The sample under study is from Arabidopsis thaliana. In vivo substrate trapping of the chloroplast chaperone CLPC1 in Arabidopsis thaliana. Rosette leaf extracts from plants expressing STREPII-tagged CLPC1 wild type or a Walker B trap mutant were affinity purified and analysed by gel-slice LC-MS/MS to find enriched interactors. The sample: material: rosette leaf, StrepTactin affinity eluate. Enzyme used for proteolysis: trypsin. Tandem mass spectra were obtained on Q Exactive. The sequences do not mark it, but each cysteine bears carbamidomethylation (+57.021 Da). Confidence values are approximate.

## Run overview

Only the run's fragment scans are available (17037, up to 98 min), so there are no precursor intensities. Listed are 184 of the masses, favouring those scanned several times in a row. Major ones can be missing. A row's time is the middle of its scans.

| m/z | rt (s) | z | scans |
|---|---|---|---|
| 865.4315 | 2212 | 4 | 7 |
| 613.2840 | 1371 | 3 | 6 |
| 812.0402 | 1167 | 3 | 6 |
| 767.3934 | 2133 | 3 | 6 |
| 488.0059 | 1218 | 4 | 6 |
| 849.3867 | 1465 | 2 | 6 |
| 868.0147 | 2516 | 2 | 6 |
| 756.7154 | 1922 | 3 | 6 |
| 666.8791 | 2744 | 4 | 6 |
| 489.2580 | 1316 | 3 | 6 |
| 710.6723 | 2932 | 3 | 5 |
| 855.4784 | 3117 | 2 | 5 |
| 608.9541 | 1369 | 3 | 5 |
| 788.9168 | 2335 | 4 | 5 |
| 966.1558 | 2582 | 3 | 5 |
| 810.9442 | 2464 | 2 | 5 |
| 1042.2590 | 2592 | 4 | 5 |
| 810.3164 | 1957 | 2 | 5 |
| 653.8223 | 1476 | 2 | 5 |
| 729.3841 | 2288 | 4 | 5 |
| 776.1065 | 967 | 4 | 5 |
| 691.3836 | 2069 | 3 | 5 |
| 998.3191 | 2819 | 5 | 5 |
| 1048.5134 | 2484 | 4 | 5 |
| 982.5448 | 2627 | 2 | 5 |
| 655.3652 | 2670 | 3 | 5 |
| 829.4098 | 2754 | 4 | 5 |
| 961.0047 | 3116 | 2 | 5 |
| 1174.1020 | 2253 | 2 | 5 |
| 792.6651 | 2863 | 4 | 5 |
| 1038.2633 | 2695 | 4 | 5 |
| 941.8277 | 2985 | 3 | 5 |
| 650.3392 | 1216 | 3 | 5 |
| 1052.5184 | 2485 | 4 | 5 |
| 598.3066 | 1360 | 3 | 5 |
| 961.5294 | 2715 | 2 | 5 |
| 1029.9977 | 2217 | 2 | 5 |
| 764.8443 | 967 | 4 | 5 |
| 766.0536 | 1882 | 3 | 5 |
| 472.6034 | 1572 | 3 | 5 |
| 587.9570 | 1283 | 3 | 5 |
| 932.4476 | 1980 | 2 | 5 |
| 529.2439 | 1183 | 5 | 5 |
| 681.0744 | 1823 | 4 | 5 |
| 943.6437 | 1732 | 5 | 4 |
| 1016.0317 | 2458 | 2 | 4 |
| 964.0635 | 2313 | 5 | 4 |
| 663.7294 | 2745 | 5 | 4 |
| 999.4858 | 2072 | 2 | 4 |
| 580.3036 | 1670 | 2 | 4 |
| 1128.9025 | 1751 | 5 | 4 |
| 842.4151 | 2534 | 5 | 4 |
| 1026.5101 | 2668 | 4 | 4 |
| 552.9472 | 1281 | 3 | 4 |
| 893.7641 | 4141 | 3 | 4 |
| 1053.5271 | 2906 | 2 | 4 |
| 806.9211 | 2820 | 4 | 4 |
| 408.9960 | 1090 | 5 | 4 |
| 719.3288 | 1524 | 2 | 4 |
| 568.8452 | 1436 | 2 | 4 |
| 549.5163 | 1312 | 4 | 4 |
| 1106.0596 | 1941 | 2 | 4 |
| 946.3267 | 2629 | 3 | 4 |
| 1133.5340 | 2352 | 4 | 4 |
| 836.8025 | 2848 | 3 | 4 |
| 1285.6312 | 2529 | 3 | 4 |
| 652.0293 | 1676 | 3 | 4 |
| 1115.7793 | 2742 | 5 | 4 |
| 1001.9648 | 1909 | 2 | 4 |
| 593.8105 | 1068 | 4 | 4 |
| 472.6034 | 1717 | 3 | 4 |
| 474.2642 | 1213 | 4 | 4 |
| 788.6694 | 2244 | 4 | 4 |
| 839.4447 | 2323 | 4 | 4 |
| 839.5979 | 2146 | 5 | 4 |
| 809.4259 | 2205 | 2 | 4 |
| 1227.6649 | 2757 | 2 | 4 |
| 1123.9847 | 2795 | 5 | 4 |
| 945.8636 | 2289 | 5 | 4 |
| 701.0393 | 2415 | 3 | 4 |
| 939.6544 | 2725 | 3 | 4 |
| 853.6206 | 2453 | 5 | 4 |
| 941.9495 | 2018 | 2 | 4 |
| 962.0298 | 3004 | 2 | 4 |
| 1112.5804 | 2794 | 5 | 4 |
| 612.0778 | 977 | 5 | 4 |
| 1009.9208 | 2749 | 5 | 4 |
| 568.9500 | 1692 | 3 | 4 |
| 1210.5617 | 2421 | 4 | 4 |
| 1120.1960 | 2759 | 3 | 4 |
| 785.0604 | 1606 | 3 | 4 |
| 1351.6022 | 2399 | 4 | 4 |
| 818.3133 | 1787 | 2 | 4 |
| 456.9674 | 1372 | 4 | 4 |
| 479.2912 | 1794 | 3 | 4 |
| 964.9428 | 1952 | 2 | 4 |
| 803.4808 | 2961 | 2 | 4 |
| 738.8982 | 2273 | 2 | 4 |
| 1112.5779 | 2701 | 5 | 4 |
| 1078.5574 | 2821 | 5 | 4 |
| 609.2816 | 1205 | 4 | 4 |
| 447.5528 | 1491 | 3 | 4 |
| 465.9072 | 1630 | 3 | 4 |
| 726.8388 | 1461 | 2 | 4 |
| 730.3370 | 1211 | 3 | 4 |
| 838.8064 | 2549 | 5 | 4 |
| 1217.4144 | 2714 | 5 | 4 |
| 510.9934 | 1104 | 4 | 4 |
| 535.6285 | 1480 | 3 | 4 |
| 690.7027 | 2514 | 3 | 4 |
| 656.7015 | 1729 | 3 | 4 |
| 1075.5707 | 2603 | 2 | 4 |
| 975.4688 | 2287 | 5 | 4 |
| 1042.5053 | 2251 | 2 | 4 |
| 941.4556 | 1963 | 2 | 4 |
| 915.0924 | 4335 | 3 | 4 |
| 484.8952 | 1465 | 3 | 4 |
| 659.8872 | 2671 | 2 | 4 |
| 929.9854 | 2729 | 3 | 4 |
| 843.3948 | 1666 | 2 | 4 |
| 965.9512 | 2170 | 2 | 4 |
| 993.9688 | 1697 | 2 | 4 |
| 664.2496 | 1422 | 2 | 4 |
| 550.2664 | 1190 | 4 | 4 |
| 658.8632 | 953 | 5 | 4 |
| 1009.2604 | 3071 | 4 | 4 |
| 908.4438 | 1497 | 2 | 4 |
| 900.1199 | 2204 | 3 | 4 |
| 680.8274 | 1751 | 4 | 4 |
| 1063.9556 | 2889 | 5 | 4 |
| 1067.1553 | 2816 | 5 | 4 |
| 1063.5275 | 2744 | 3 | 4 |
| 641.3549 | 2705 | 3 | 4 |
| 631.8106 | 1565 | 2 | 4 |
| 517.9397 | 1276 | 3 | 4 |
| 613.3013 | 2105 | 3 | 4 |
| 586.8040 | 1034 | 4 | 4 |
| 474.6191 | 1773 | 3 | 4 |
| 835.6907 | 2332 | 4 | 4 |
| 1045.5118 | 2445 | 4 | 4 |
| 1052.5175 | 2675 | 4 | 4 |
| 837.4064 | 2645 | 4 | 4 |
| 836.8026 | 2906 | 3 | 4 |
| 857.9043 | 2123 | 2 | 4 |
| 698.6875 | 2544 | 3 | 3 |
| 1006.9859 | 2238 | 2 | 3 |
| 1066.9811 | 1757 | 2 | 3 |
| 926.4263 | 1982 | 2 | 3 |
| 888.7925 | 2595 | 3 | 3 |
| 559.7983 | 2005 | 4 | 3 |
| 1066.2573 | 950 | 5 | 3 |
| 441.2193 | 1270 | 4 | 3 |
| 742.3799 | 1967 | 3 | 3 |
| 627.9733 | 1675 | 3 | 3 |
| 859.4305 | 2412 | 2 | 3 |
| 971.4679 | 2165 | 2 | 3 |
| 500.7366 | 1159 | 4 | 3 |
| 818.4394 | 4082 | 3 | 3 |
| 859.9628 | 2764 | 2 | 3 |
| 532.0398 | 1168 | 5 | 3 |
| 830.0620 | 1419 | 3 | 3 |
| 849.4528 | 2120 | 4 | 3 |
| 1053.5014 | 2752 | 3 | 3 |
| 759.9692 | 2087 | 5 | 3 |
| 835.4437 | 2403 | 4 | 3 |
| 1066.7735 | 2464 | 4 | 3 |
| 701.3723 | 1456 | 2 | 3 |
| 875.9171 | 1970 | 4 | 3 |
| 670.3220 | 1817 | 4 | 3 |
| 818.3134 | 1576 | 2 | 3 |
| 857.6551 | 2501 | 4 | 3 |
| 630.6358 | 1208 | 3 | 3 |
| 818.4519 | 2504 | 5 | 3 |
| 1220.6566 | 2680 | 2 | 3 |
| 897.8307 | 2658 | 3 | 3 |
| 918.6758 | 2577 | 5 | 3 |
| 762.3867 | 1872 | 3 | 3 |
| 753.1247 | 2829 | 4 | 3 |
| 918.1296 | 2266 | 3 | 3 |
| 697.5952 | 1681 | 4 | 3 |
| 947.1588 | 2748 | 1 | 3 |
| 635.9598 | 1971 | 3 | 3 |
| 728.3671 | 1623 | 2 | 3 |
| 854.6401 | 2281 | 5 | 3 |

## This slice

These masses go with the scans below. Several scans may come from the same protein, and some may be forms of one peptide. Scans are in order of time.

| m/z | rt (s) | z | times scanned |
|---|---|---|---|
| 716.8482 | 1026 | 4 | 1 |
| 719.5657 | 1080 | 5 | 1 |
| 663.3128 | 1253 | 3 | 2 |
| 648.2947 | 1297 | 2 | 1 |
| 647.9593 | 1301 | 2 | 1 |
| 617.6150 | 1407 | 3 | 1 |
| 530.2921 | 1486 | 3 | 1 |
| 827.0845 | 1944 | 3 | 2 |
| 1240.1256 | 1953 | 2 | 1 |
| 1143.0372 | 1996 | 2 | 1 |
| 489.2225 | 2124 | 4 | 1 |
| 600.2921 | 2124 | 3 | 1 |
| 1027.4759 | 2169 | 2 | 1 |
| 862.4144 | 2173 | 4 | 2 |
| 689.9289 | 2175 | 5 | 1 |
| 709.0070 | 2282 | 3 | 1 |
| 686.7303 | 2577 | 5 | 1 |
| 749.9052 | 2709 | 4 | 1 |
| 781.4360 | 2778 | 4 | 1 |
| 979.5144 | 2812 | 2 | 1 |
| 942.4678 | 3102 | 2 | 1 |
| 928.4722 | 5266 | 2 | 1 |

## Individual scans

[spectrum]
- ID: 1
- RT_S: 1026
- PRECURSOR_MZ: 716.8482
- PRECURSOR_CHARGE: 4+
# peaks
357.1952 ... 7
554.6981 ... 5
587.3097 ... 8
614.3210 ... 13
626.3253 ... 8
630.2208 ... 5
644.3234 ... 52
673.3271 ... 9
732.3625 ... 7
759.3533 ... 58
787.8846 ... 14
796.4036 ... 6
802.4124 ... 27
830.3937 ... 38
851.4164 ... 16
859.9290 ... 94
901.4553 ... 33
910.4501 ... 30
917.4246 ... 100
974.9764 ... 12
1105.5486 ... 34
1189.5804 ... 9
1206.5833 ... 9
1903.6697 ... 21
Peaks accounted for: y5 (587.3097); y6 (644.3234); y7 (759.3533); y8 (830.3937); y9 (917.4246); b5 (614.3210); b10 2+ (626.3253); b14 2+ (802.4124); b15 2+ (859.9290); b16 2+ (910.4501); b15-NH3 2+ (851.4164); b16-H2O 2+ (901.4553)
First choice: NIEKEPQQQRPPASDTQSADGPDEVK, probability 0.90

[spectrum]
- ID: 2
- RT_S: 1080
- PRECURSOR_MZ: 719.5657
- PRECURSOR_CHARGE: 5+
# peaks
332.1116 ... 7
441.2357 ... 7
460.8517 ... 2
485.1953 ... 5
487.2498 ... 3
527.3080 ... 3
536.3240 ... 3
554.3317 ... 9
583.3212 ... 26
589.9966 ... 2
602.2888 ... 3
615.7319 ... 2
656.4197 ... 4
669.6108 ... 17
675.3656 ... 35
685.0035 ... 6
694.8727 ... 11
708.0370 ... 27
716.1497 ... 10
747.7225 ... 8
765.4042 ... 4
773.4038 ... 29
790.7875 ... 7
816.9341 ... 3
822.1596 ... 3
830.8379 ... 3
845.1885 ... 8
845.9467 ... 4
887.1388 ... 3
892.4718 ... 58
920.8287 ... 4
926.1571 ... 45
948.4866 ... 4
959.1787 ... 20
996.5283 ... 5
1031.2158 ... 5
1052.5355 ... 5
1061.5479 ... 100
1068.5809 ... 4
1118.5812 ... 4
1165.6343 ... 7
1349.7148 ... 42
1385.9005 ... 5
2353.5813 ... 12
Peaks accounted for: y5 (656.4197); y9 (1068.5809); y10 (1165.6343); y10 2+ (583.3212); y12 (1349.7148); y12 2+ (675.3656); y17 2+ (948.4866); y19 2+ (1061.5479); y19 3+ (708.0370); y24 3+ (892.4718); y25 3+ (926.1571); y26 3+ (959.1787); b3 (332.1116); y19-H2O 2+ (1052.5355); p-NH3 5+ (716.1497); int IPET (441.2357); int PSQKI (554.3317)
First choice: SEDTASQVTPSQKIPETTDTKPSPPAEDKQKPR, probability 0.90

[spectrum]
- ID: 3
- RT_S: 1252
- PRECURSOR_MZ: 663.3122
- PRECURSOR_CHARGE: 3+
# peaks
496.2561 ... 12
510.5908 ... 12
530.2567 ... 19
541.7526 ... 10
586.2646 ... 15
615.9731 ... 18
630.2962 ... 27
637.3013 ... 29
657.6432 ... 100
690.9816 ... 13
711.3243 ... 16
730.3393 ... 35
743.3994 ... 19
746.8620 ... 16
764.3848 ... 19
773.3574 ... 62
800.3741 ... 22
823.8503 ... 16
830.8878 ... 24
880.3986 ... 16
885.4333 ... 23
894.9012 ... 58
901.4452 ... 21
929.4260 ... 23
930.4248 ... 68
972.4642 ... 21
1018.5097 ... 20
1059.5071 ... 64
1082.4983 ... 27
Peaks accounted for: y6 (773.3574); y7 (901.4452); y8 (972.4642); y9 (1059.5071); y9 2+ (530.2567); y11 2+ (630.2962); y13 2+ (730.3393); y16 2+ (894.9012); y17 2+ (930.4248); b8 (800.3741); b9 (929.4260); b14 2+ (746.8620); y10-NH3 2+ (586.2646); b7-H2O (711.3243); p-NH3 3+ (657.6432)
First choice: KAEAEEAAESAKNYAYDK, probability 0.99

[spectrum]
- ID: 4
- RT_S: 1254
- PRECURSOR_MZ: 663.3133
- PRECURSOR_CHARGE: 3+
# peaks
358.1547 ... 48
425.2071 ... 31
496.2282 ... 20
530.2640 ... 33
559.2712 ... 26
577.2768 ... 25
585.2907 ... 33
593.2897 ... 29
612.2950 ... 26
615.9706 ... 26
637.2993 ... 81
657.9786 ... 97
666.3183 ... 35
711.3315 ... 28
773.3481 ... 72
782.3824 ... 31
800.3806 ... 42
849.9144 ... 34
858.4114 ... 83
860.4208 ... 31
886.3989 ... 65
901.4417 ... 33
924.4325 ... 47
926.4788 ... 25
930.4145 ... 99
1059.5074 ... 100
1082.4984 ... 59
The same precursor as scan 3 and at about the same time. Shared peaks include scan 3's b8, y6, y7, y9, y9 2+ and y17 2+.
Peaks accounted for: y3 (425.2071); y6 (773.3481); y7 (901.4417); y9 (1059.5074); y9 2+ (530.2640); y17 2+ (930.4145); b8 (800.3806); b15 2+ (782.3824); y16-NH3 2+ (886.3989); b7-H2O (711.3315)
First choice: KAEAEEAAESAKNYAYDK, probability 0.90

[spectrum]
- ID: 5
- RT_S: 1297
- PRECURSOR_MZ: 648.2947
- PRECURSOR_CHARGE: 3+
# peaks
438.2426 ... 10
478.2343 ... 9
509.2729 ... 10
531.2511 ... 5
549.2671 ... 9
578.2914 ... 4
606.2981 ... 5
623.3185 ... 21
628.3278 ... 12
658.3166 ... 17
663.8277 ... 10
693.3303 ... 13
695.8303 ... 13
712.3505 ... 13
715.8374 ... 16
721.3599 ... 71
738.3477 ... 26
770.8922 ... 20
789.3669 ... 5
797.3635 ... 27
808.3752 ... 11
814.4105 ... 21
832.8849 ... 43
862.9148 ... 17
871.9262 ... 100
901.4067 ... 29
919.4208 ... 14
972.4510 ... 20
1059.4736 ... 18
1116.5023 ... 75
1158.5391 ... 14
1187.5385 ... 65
Peaks accounted for: y4 (438.2426); y5 (509.2729); y6 (623.3185); y7 (738.3477); y8 (901.4067); y9 (972.4510); y10 (1059.4736); y11 (1116.5023); y12 (1187.5385); y13 2+ (658.3166); y14 2+ (715.8374); y15 2+ (797.3635); y16 2+ (832.8849); y6-NH3 (606.2981); b7-H2O (808.3752); int AYDK (478.2343)
First choice: NYAYDKAGSAYDNAGYAK selected as M+1, probability 0.99

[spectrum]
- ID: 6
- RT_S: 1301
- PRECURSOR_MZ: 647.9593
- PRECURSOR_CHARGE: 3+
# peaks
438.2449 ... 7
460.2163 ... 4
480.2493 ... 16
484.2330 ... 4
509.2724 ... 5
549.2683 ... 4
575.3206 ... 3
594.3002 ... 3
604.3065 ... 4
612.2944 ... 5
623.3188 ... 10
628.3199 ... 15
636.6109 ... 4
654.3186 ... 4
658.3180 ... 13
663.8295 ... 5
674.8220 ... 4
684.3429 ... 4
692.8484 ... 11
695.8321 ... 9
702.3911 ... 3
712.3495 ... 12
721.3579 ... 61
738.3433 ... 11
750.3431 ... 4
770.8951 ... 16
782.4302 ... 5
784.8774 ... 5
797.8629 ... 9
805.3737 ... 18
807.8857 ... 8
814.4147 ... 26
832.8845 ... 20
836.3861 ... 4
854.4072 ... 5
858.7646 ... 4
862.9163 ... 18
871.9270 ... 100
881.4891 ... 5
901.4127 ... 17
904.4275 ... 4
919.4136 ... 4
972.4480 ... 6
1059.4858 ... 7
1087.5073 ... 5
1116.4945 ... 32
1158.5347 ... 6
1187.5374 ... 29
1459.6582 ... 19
Peaks accounted for: y5 (509.2724); y6 (623.3188); y7 (738.3433); y8 (901.4127); y9 (972.4480); y10 (1059.4858); y11 (1116.4945); y12 (1187.5374); y13 2+ (658.3180); y16 2+ (832.8845)
First choice: NYAYDKAGSAYDNAGYAK, probability 0.99

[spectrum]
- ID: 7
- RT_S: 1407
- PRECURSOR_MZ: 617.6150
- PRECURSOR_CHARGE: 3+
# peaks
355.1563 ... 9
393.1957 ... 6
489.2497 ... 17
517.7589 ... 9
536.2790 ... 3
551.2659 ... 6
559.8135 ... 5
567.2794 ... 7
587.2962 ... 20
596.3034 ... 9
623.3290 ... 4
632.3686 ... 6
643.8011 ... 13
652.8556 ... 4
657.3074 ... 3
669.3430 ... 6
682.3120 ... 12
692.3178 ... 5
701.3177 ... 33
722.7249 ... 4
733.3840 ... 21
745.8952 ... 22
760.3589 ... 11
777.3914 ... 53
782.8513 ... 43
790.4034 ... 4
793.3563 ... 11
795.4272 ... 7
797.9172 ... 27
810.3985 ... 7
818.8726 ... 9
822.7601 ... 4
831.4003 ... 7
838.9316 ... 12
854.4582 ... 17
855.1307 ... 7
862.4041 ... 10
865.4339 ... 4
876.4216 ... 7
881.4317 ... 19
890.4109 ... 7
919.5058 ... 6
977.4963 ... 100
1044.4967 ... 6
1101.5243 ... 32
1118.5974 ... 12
Peaks accounted for: y5 (567.2794); y6 (682.3120); y7 (810.3985); y8 (881.4317); y9 (1044.4967); y10 (1101.5243); y10 2+ (551.2659); y12 2+ (643.8011); y13 2+ (701.3177); y14 2+ (782.8513); y17 2+ (890.4109); y13-H2O 2+ (692.3178)
First choice: AGSAYDNAGYAKDFASDK, probability 0.99

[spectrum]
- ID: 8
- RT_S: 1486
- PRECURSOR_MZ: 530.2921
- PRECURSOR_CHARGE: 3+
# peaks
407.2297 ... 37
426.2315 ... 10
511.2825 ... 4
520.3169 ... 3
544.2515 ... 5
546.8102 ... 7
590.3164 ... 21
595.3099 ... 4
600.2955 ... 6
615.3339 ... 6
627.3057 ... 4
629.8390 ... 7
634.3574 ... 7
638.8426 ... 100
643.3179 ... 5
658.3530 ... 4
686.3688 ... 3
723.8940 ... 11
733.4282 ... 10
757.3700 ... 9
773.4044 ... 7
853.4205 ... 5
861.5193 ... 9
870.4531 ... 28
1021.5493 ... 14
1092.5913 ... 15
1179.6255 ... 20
Peaks accounted for: y3 (407.2297); y4 (520.3169); y5 (634.3574); y6 (733.4282); y7 (861.5193); y8 (1021.5493); y8 2+ (511.2825); y9 (1092.5913); y10 (1179.6255); y10 2+ (590.3164); y11 2+ (638.8426); y13 2+ (723.8940); y11-H2O 2+ (629.8390)
First choice: AAGLPSACKVNIPYK, probability 0.99

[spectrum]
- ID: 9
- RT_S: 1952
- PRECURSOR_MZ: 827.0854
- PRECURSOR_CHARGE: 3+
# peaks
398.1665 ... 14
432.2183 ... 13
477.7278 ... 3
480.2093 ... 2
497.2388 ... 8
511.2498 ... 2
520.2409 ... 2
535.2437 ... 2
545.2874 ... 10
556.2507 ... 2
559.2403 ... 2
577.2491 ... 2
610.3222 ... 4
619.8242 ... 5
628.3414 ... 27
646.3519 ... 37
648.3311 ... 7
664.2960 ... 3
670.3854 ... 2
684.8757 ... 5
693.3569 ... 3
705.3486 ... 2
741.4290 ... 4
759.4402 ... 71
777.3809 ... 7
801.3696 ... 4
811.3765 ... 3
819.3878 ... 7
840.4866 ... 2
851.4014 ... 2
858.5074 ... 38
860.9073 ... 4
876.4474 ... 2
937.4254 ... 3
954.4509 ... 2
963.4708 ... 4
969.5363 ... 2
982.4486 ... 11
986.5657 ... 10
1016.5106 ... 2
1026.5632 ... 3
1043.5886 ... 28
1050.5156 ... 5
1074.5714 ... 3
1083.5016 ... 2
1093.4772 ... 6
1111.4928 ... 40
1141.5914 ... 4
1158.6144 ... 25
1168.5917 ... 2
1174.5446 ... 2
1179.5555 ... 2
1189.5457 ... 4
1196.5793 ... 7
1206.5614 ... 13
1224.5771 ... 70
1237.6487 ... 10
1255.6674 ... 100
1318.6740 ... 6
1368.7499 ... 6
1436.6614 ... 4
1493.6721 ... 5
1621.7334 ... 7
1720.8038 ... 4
Peaks accounted for: y4 (432.2183); y6 (646.3519); y7 (759.4402); y8 (858.5074); y9 (986.5657); y10 (1043.5886); y11 (1158.6144); y12 (1255.6674); y12 2+ (628.3414); y13 (1368.7499); y13 2+ (684.8757); y18 2+ (1016.5106); b6 (577.2491); b7 (705.3486); b8 (819.3878); b9 (982.4486); b10 (1111.4928); b10 2+ (556.2507); b11 (1224.5771); b13 (1436.6614); b14 (1493.6721); b15 (1621.7334); b15 2+ (811.3765); b16 (1720.8038); b16 2+ (860.9073); y7-H2O (741.4290); y8-H2O (840.4866); y9-NH3 (969.5363); y10-NH3 (1026.5632); y11-NH3 (1141.5914); y12-H2O (1237.6487); y12-NH3 2+ (619.8242); b6-H2O (559.2403); b8-H2O (801.3696); b10-H2O (1093.4772); b11-H2O (1206.5614); a9 (954.4509); a10 (1083.5016); a11 (1196.5793); int PDGQ (398.1665); int PDGQV (497.2388); int NYEL (520.2409); int PDGQVI (610.3222)
First choice: SSSSVEKNYELPDGQVITIGAER, probability 0.99

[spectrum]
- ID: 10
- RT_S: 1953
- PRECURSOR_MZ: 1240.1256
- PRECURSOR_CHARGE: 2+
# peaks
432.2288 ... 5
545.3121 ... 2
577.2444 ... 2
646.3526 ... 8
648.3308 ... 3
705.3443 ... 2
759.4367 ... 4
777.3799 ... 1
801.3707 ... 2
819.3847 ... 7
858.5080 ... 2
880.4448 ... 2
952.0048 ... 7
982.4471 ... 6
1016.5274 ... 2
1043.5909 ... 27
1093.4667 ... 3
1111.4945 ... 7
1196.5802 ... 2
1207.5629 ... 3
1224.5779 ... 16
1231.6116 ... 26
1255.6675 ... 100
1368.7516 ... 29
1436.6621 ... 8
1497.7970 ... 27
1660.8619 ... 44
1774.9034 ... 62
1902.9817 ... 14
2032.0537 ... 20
The same neutral mass as scan 9, at another charge and at about the same time. Shared peaks include scan 9's y4, y6, y7, y8, y10, y12, y13 and y18 2+.
Peaks accounted for: y4 (432.2288); y5 (545.3121); y6 (646.3526); y7 (759.4367); y8 (858.5080); y10 (1043.5909); y12 (1255.6675); y13 (1368.7516); y14 (1497.7970); y15 (1660.8619); y16 (1774.9034); y17 (1902.9817); y17 2+ (952.0048); y18 (2032.0537); y18 2+ (1016.5274); b6 (577.2444); b7 (705.3443); b8 (819.3847); b9 (982.4471); b10 (1111.4945); b11 (1224.5779); b13 (1436.6621); b8-H2O (801.3707); b10-H2O (1093.4667); b11-NH3 (1207.5629); a11 (1196.5802); p-NH3 2+ (1231.6116)
First choice: SSSSVEKNYELPDGQVITIGAER, probability 0.99

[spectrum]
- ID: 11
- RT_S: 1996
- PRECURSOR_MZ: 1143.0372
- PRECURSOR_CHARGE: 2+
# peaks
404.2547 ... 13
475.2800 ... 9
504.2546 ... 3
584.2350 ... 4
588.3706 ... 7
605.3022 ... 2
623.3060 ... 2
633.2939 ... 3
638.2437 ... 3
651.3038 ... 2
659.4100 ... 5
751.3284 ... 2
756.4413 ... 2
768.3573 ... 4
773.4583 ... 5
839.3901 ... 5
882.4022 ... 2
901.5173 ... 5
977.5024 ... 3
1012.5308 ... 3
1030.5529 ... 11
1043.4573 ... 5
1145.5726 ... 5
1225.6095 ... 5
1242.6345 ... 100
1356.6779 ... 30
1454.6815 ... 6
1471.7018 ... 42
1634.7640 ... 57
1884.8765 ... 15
Peaks accounted for: y4 (404.2547); y5 (475.2800); y6 (588.3706); y7 (659.4100); y8 (773.4583); y9 (901.5173); y10 (1030.5529); y11 (1145.5726); y12 (1242.6345); y13 (1356.6779); y14 (1471.7018); y15 (1634.7640); y17 (1884.8765); b6 (651.3038); y10-H2O (1012.5308); y12-NH3 (1225.6095); y14-NH3 (1454.6815); b6-H2O (633.2939); a6 (623.3060); int PDEQN (584.2350)
First choice: TVAESYYDNPDEQNALASLGK, probability 0.99

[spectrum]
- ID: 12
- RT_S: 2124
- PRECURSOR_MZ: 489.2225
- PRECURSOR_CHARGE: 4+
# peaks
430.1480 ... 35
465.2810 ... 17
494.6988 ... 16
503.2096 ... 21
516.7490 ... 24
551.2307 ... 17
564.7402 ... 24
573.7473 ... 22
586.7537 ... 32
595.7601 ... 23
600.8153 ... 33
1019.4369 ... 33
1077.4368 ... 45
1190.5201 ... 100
Peaks accounted for: none
First choice: none found

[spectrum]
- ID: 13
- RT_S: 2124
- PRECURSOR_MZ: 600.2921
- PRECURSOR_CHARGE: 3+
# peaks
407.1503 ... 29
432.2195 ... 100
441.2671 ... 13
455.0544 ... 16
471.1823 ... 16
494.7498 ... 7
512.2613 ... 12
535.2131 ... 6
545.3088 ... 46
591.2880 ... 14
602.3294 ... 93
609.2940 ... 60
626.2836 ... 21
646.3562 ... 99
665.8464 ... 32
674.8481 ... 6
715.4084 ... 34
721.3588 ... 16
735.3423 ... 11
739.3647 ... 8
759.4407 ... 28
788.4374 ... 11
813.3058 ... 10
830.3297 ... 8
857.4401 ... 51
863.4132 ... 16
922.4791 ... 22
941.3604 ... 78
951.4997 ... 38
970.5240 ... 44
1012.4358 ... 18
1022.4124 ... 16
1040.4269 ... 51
Peaks accounted for: y4 (432.2195); y5 (545.3088); y6 (646.3562); y7 (759.4407); b3 (407.1503); b7 (813.3058); b8 (941.3604); b9 (1040.4269); b9-H2O (1022.4124); a9 (1012.4358)
First choice: NYELPDGQVITIGAER and an aluminium ion in place of three protons (+23.958 Da), position not fixed by the fragments, probability 0.40

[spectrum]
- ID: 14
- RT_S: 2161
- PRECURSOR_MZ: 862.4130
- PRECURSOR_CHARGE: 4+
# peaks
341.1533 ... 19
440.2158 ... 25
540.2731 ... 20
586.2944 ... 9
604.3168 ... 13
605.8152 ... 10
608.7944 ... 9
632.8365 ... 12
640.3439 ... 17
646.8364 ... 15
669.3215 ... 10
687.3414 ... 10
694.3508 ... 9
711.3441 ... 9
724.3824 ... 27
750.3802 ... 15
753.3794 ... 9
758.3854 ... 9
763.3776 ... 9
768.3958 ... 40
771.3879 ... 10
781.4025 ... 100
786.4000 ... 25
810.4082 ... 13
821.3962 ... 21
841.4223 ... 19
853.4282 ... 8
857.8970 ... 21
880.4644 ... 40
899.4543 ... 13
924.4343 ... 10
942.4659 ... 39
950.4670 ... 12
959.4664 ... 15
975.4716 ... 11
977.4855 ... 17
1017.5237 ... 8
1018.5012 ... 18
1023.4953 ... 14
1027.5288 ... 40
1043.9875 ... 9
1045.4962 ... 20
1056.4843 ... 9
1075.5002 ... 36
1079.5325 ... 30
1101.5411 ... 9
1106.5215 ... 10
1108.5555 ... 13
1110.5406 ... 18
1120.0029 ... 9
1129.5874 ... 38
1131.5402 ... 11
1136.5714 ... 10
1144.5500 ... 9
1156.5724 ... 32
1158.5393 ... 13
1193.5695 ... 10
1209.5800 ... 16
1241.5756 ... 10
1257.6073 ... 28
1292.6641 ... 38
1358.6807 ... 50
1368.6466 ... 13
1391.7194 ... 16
Peaks accounted for: y5 (694.3508); y6 (841.4223); y7 (942.4659); y8 (1079.5325); y8 2+ (540.2731); y9 2+ (608.7944); y11 2+ (758.3854); y16 2+ (1075.5002); y26 4+ (821.3962); b7 (810.4082); b10 (1110.5406); b18-H2O 2+ (1106.5215); p-NH3 4+ (857.8970)
First choice: YPIEHGIVSNWDDM[+15.9949]EKIWHHTFYNELR selected as M+1, probability 0.90

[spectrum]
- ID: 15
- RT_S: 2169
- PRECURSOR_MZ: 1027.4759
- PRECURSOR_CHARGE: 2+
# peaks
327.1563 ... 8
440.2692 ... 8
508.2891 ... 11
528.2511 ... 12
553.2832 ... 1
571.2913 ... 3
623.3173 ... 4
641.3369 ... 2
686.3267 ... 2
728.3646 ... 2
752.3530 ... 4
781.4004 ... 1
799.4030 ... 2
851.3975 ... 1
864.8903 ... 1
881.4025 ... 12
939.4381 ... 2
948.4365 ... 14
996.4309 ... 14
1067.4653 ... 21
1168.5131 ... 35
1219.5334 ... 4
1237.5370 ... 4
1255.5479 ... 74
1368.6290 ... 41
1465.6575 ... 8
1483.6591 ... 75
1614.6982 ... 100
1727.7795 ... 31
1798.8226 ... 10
Peaks accounted for: y4 (508.2891); y5 (623.3173); y6 (752.3530); y7 (881.4025); y8 (996.4309); y9 (1067.4653); y10 (1168.5131); y11 (1255.5479); y12 (1368.6290); y13 (1483.6591); y14 (1614.6982); y15 (1727.7795); y16 (1798.8226); y17 2+ (948.4365); b6 (571.2913); b8 (799.4030); y11-H2O (1237.5370); y13-H2O (1465.6575); y17-H2O 2+ (939.4381); b6-H2O (553.2832); b8-H2O (781.4004); int PALMD (528.2511); int PALMDL (641.3369)
First choice: ASPALMDLSTADEEDLYGR, probability 0.99

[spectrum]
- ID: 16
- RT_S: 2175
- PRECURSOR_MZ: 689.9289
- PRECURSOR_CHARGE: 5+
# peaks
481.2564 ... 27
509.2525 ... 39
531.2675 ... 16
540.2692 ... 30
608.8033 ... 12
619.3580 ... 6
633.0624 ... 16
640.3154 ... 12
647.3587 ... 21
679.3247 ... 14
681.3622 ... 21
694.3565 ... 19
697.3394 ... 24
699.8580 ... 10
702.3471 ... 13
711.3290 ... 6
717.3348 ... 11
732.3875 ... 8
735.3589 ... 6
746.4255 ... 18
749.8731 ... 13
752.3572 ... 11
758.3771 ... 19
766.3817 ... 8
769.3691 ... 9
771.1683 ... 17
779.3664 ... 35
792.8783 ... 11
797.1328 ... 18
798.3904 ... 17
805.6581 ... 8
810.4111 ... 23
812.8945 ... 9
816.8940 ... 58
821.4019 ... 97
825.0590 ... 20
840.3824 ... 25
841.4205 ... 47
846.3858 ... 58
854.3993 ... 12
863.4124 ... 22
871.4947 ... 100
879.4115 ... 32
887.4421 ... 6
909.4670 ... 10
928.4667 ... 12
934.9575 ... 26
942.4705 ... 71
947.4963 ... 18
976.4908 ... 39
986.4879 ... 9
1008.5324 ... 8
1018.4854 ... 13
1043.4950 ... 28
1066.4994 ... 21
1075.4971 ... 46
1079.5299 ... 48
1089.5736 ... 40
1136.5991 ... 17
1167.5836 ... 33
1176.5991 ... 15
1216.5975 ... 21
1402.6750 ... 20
Peaks accounted for: y5 (694.3565); y6 (841.4205); y7 (942.4705); y8 (1079.5299); y8 2+ (540.2692); y9 (1216.5975); y9 2+ (608.8033); y10 (1402.6750); y11 2+ (758.3771); y16 2+ (1075.4971); y16 3+ (717.3348); y17 3+ (779.3664); y19 3+ (846.3858); y20 3+ (879.4115); b5 (640.3154); b6 (697.3394); b7 (810.4111); y8-H2O 2+ (531.2675); y11-NH3 2+ (749.8731); y16-CH4SO 2+ (1043.4950); y16-H2O 2+ (1066.4994); b6-H2O (679.3247); int PIEHGI (647.3587)
First choice: YPIEHGIVSNWDDM[+15.9949]EKIWHHTFYNELR, probability 0.99

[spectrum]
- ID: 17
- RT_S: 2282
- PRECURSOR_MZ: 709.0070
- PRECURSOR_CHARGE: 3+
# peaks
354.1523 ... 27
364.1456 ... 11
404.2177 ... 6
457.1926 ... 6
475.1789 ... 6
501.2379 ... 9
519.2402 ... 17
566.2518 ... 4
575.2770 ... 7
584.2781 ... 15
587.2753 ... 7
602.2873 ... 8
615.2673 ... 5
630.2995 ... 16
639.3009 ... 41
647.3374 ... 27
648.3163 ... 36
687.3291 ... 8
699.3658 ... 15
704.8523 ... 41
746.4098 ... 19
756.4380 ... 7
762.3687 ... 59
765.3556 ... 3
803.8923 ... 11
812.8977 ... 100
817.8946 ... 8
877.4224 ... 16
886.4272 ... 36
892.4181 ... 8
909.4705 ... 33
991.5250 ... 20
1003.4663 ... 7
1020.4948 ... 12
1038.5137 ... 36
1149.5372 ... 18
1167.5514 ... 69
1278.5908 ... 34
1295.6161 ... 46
Peaks accounted for: y3 (404.2177); y4 (519.2402); y5 (647.3374); y6 (746.4098); y7 (909.4705); y8 (1038.5137); y9 (1167.5514); y9 2+ (584.2781); y10 (1295.6161); y10 2+ (648.3163); y11 2+ (704.8523); y12 2+ (762.3687); y13 2+ (812.8977); y14 2+ (886.4272); b4 (501.2379); b5 (602.2873); b13 2+ (803.8923); y5-NH3 (630.2995); y8-H2O (1020.4948); y9-H2O (1149.5372); y9-H2O 2+ (575.2770); y10-NH3 (1278.5908); y10-H2O 2+ (639.3009); y14-H2O 2+ (877.4224)
First choice: [-17.0265]-QLEFTDIQEEYVKDEQK, probability 0.99

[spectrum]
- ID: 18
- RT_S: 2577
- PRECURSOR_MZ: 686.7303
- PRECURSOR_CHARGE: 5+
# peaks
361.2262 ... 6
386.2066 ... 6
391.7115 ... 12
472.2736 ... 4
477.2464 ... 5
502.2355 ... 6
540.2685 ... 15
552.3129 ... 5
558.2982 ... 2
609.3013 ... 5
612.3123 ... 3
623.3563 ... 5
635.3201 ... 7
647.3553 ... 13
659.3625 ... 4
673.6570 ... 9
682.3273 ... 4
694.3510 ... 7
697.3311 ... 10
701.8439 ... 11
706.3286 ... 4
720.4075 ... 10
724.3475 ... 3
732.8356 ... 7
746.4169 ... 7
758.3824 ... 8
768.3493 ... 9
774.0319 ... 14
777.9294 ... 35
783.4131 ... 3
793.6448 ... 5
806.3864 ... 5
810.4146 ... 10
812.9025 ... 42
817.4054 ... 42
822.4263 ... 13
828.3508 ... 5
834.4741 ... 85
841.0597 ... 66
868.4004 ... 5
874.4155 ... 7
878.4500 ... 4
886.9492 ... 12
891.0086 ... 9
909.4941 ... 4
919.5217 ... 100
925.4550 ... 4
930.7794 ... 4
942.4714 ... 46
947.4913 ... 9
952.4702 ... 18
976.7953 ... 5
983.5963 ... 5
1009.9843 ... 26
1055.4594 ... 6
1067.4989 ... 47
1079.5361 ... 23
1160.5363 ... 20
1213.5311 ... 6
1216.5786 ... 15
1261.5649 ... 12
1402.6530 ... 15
Against scan 16, the neutral mass is about 15.99 Da lighter. Shared peaks include scan 16's b7, y5, y7, y8, y8 2+, y9, y10 and y11 2+. Shifted by that mass, divided by the ion's charge: that scan's y16 2+ to 1067.4989, y17 3+ to 774.0319, y19 3+ to 841.0597.
Peaks accounted for: y5 (694.3510); y7 (942.4714); y8 (1079.5361); y8 2+ (540.2685); y9 (1216.5786); y10 (1402.6530); y10 2+ (701.8439); y11 2+ (758.3824); y12 2+ (822.4263); y13 2+ (886.9492); y14 2+ (952.4702); y14 3+ (635.3201); y15 2+ (1009.9843); y15 3+ (673.6570); y16 2+ (1067.4989); y17 2+ (1160.5363); y17 3+ (774.0319); y19 3+ (841.0597); y22 3+ (930.7794); b6 (697.3311); b7 (810.4146); b8 (909.4941); b12 2+ (706.3286); y7-NH3 (925.4550); y13-NH3 2+ (878.4500); int PIEH (477.2464); int PIEHGI (647.3553)
First choice: YPIEHGIVSNWDDMEKIWHHTFYNELR, probability 0.99

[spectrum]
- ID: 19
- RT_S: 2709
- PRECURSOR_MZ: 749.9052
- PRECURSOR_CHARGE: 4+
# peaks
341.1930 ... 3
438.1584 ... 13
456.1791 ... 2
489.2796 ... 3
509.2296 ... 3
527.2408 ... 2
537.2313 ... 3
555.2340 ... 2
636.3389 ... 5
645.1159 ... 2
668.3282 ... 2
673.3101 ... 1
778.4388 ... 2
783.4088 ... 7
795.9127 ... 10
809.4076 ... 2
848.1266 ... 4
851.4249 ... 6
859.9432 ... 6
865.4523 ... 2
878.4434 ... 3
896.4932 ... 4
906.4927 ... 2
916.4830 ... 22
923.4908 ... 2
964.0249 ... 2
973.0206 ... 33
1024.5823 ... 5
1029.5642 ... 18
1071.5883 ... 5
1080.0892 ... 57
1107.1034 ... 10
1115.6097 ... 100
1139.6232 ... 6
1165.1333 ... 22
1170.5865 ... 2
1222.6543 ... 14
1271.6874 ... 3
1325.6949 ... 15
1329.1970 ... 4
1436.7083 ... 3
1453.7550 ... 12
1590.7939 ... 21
Peaks accounted for: y6 (636.3389); y7 (783.4088); y8 (896.4932); y9 (1024.5823); y10 (1139.6232); y11 (1325.6949); y12 (1453.7550); y13 (1590.7939); y13 2+ (795.9127); y14 2+ (859.9432); y15 2+ (916.4830); y16 2+ (973.0206); y17 2+ (1029.5642); y18 2+ (1080.0892); y19 2+ (1115.6097); y20 2+ (1165.1333); y21 2+ (1222.6543); b7 (668.3282); y12-NH3 (1436.7083); y14-NH3 2+ (851.4249); y16-H2O 2+ (964.0249); y18-NH3 2+ (1071.5883); y19-NH3 2+ (1107.1034)
First choice: VIEGGPDVATILLQHQWDKIFFTGSPK, probability 0.99

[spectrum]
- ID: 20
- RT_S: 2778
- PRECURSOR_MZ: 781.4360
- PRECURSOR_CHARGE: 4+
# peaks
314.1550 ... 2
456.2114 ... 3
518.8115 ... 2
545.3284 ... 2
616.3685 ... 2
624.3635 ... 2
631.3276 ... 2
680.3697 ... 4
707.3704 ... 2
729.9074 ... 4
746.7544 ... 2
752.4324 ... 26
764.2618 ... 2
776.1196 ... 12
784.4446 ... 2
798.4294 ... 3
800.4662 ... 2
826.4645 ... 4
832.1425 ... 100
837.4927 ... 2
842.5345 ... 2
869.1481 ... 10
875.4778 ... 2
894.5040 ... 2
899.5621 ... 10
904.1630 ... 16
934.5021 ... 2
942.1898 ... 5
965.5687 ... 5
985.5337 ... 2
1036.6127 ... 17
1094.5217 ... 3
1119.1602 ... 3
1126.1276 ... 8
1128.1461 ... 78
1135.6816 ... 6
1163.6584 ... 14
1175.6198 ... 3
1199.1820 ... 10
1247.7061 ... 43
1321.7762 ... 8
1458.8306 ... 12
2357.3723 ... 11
Peaks accounted for: y5 (545.3284); y6 (616.3685); y8 (842.5345); y9 (899.5621); y10 (1036.6127); y10 2+ (518.8115); y11 (1135.6816); y13 (1321.7762); y14 (1458.8306); y18 2+ (965.5687); y21 2+ (1128.1461); y21 3+ (752.4324); y22 2+ (1163.6584); y22 3+ (776.1196); y23 2+ (1199.1820); y24 2+ (1247.7061); y24 3+ (832.1425); y26 3+ (904.1630); b11 (1094.5217)
First choice: VAELSEPAAPEVKETIHSVVHGLLATLSPK, probability 0.99

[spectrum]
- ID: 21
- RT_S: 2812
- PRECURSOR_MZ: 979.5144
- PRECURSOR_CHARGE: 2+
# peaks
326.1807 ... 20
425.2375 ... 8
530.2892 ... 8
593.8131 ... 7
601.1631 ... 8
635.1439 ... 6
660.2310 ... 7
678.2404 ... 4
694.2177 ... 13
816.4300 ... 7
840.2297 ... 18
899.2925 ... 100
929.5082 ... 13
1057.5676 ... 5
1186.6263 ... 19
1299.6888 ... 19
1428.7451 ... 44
Peaks accounted for: y5 (530.2892); b7 (816.4300); b8 (929.5082); b9 (1057.5676); b10 (1186.6263); b10 2+ (593.8131); b11 (1299.6888); b12 (1428.7451); int PLDV (425.2375)
First choice: KCVLSDLIQEIEPLDVS, probability 0.90

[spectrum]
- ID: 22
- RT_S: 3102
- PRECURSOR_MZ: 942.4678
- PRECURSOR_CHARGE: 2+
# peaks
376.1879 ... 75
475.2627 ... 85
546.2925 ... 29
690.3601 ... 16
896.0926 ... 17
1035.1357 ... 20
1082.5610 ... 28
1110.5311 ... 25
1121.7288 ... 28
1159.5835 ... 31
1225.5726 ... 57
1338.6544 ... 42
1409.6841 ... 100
Peaks accounted for: y6 (690.3601); y9 (1110.5311); y10 (1225.5726); y11 (1338.6544); y12 (1409.6841); b3 (376.1879); b4 (475.2627); b5 (546.2925)
First choice: [+27.9949]-LAYVALDYEQELETAK, probability 0.40

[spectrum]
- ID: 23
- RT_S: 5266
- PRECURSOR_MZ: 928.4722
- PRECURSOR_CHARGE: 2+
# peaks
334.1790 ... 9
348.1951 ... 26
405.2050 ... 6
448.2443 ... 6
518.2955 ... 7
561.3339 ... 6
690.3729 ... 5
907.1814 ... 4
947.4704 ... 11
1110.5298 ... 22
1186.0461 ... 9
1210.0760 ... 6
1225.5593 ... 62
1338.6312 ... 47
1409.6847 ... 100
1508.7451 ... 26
Peaks accounted for: y4 (448.2443); y5 (561.3339); y6 (690.3729); y8 (947.4704); y9 (1110.5298); y10 (1225.5593); y11 (1338.6312); y12 (1409.6847); y13 (1508.7451); b3 (348.1951); b5 (518.2955); int AYV (334.1790)
First choice: LAYVALDYEQELETAK, probability 0.99

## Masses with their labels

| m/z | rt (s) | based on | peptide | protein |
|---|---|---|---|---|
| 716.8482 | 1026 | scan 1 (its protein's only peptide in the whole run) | NIEKEPQQQRPPASDTQSADGPDEVK | Uncharacterized protein (A0A178UL45) (rests on one peptide) |
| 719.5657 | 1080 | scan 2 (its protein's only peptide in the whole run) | SEDTASQVTPSQKIPETTDTKPSPPAEDKQKPR | At4g26910 (rests on one peptide) |
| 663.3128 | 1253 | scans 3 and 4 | KAEAEEAAESAKNYAYDK | Uncharacterized protein (A0A5S9XZ69) |
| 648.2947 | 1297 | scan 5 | NYAYDKAGSAYDNAGYAK selected as M+1 | Uncharacterized protein (A0A5S9XZ69) |
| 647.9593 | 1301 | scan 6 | NYAYDKAGSAYDNAGYAK | Uncharacterized protein (A0A5S9XZ69) |
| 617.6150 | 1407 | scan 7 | AGSAYDNAGYAKDFASDK | Uncharacterized protein (A0A5S9XZ69) |
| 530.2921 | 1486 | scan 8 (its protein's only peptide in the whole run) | AAGLPSACKVNIPYK | LTP2 (rests on one peptide) |
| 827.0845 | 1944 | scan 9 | SSSSVEKNYELPDGQVITIGAER | ACT7 |
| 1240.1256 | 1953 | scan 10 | SSSSVEKNYELPDGQVITIGAER | ACT7 |
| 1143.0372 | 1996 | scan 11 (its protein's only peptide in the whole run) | TVAESYYDNPDEQNALASLGK | Uncharacterized protein (A0A654EH73) (rests on one peptide) |
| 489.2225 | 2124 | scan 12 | not assigned | - |
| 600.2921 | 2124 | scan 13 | NYELPDGQVITIGAER + an aluminium ion in place of three protons (+23.958 Da) (site open) (only a guess) | ACT7 (or a close relative), if the peptide is right |
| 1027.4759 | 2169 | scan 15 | ASPALMDLSTADEEDLYGR | RPT3 |
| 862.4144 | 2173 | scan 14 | YPIEHGIVSNWDDM[+15.9949]EKIWHHTFYNELR selected as M+1 | ACT7 (or a close relative) |
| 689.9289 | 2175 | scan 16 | YPIEHGIVSNWDDM[+15.9949]EKIWHHTFYNELR | ACT7 (or a close relative) |
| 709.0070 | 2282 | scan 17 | [-17.0265]-QLEFTDIQEEYVKDEQK | RPT3 |
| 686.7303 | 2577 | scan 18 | YPIEHGIVSNWDDMEKIWHHTFYNELR | ACT7 (or a close relative) |
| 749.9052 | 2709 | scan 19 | VIEGGPDVATILLQHQWDKIFFTGSPK | ALDH3F1 |
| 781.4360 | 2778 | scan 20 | VAELSEPAAPEVKETIHSVVHGLLATLSPK | MAR-binding filament-like protein (O82329) |
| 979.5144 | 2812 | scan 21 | KCVLSDLIQEIEPLDVS | MAR-binding filament-like protein (O82329) |
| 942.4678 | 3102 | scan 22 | [+27.9949]-LAYVALDYEQELETAK (only a guess) | ACT7, if the peptide is right |
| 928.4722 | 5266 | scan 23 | LAYVALDYEQELETAK | ACT7 |

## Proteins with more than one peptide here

- Scans 3, 4, 5, 6 and 7: 3 peptides of Uncharacterized protein (C24_LOCUS20401, A0A5S9XZ69). These scans cover residues 84-119 of its 370 residues.
- Scans 9, 10, 14, 16, 18 and 23: 3 peptides of Actin-7 (ACT7, P53492). These scans cover residues 71-97 and 218-256 of its 377 residues. 1 of the peptides could also come from a close relative. Scans 13 and 22 may belong here too.
- Scans 15 and 17: 2 peptides of 26S proteasome regulatory subunit 6B homolog (RPT3, Q9SEI4). These scans cover residues 15-33 and 40-56 of its 408 residues.
- Scans 20 and 21: 2 peptides of MAR-binding filament-like protein (At2g14910, O82329). These scans cover residues 78-94 and 271-300 of its 386 residues.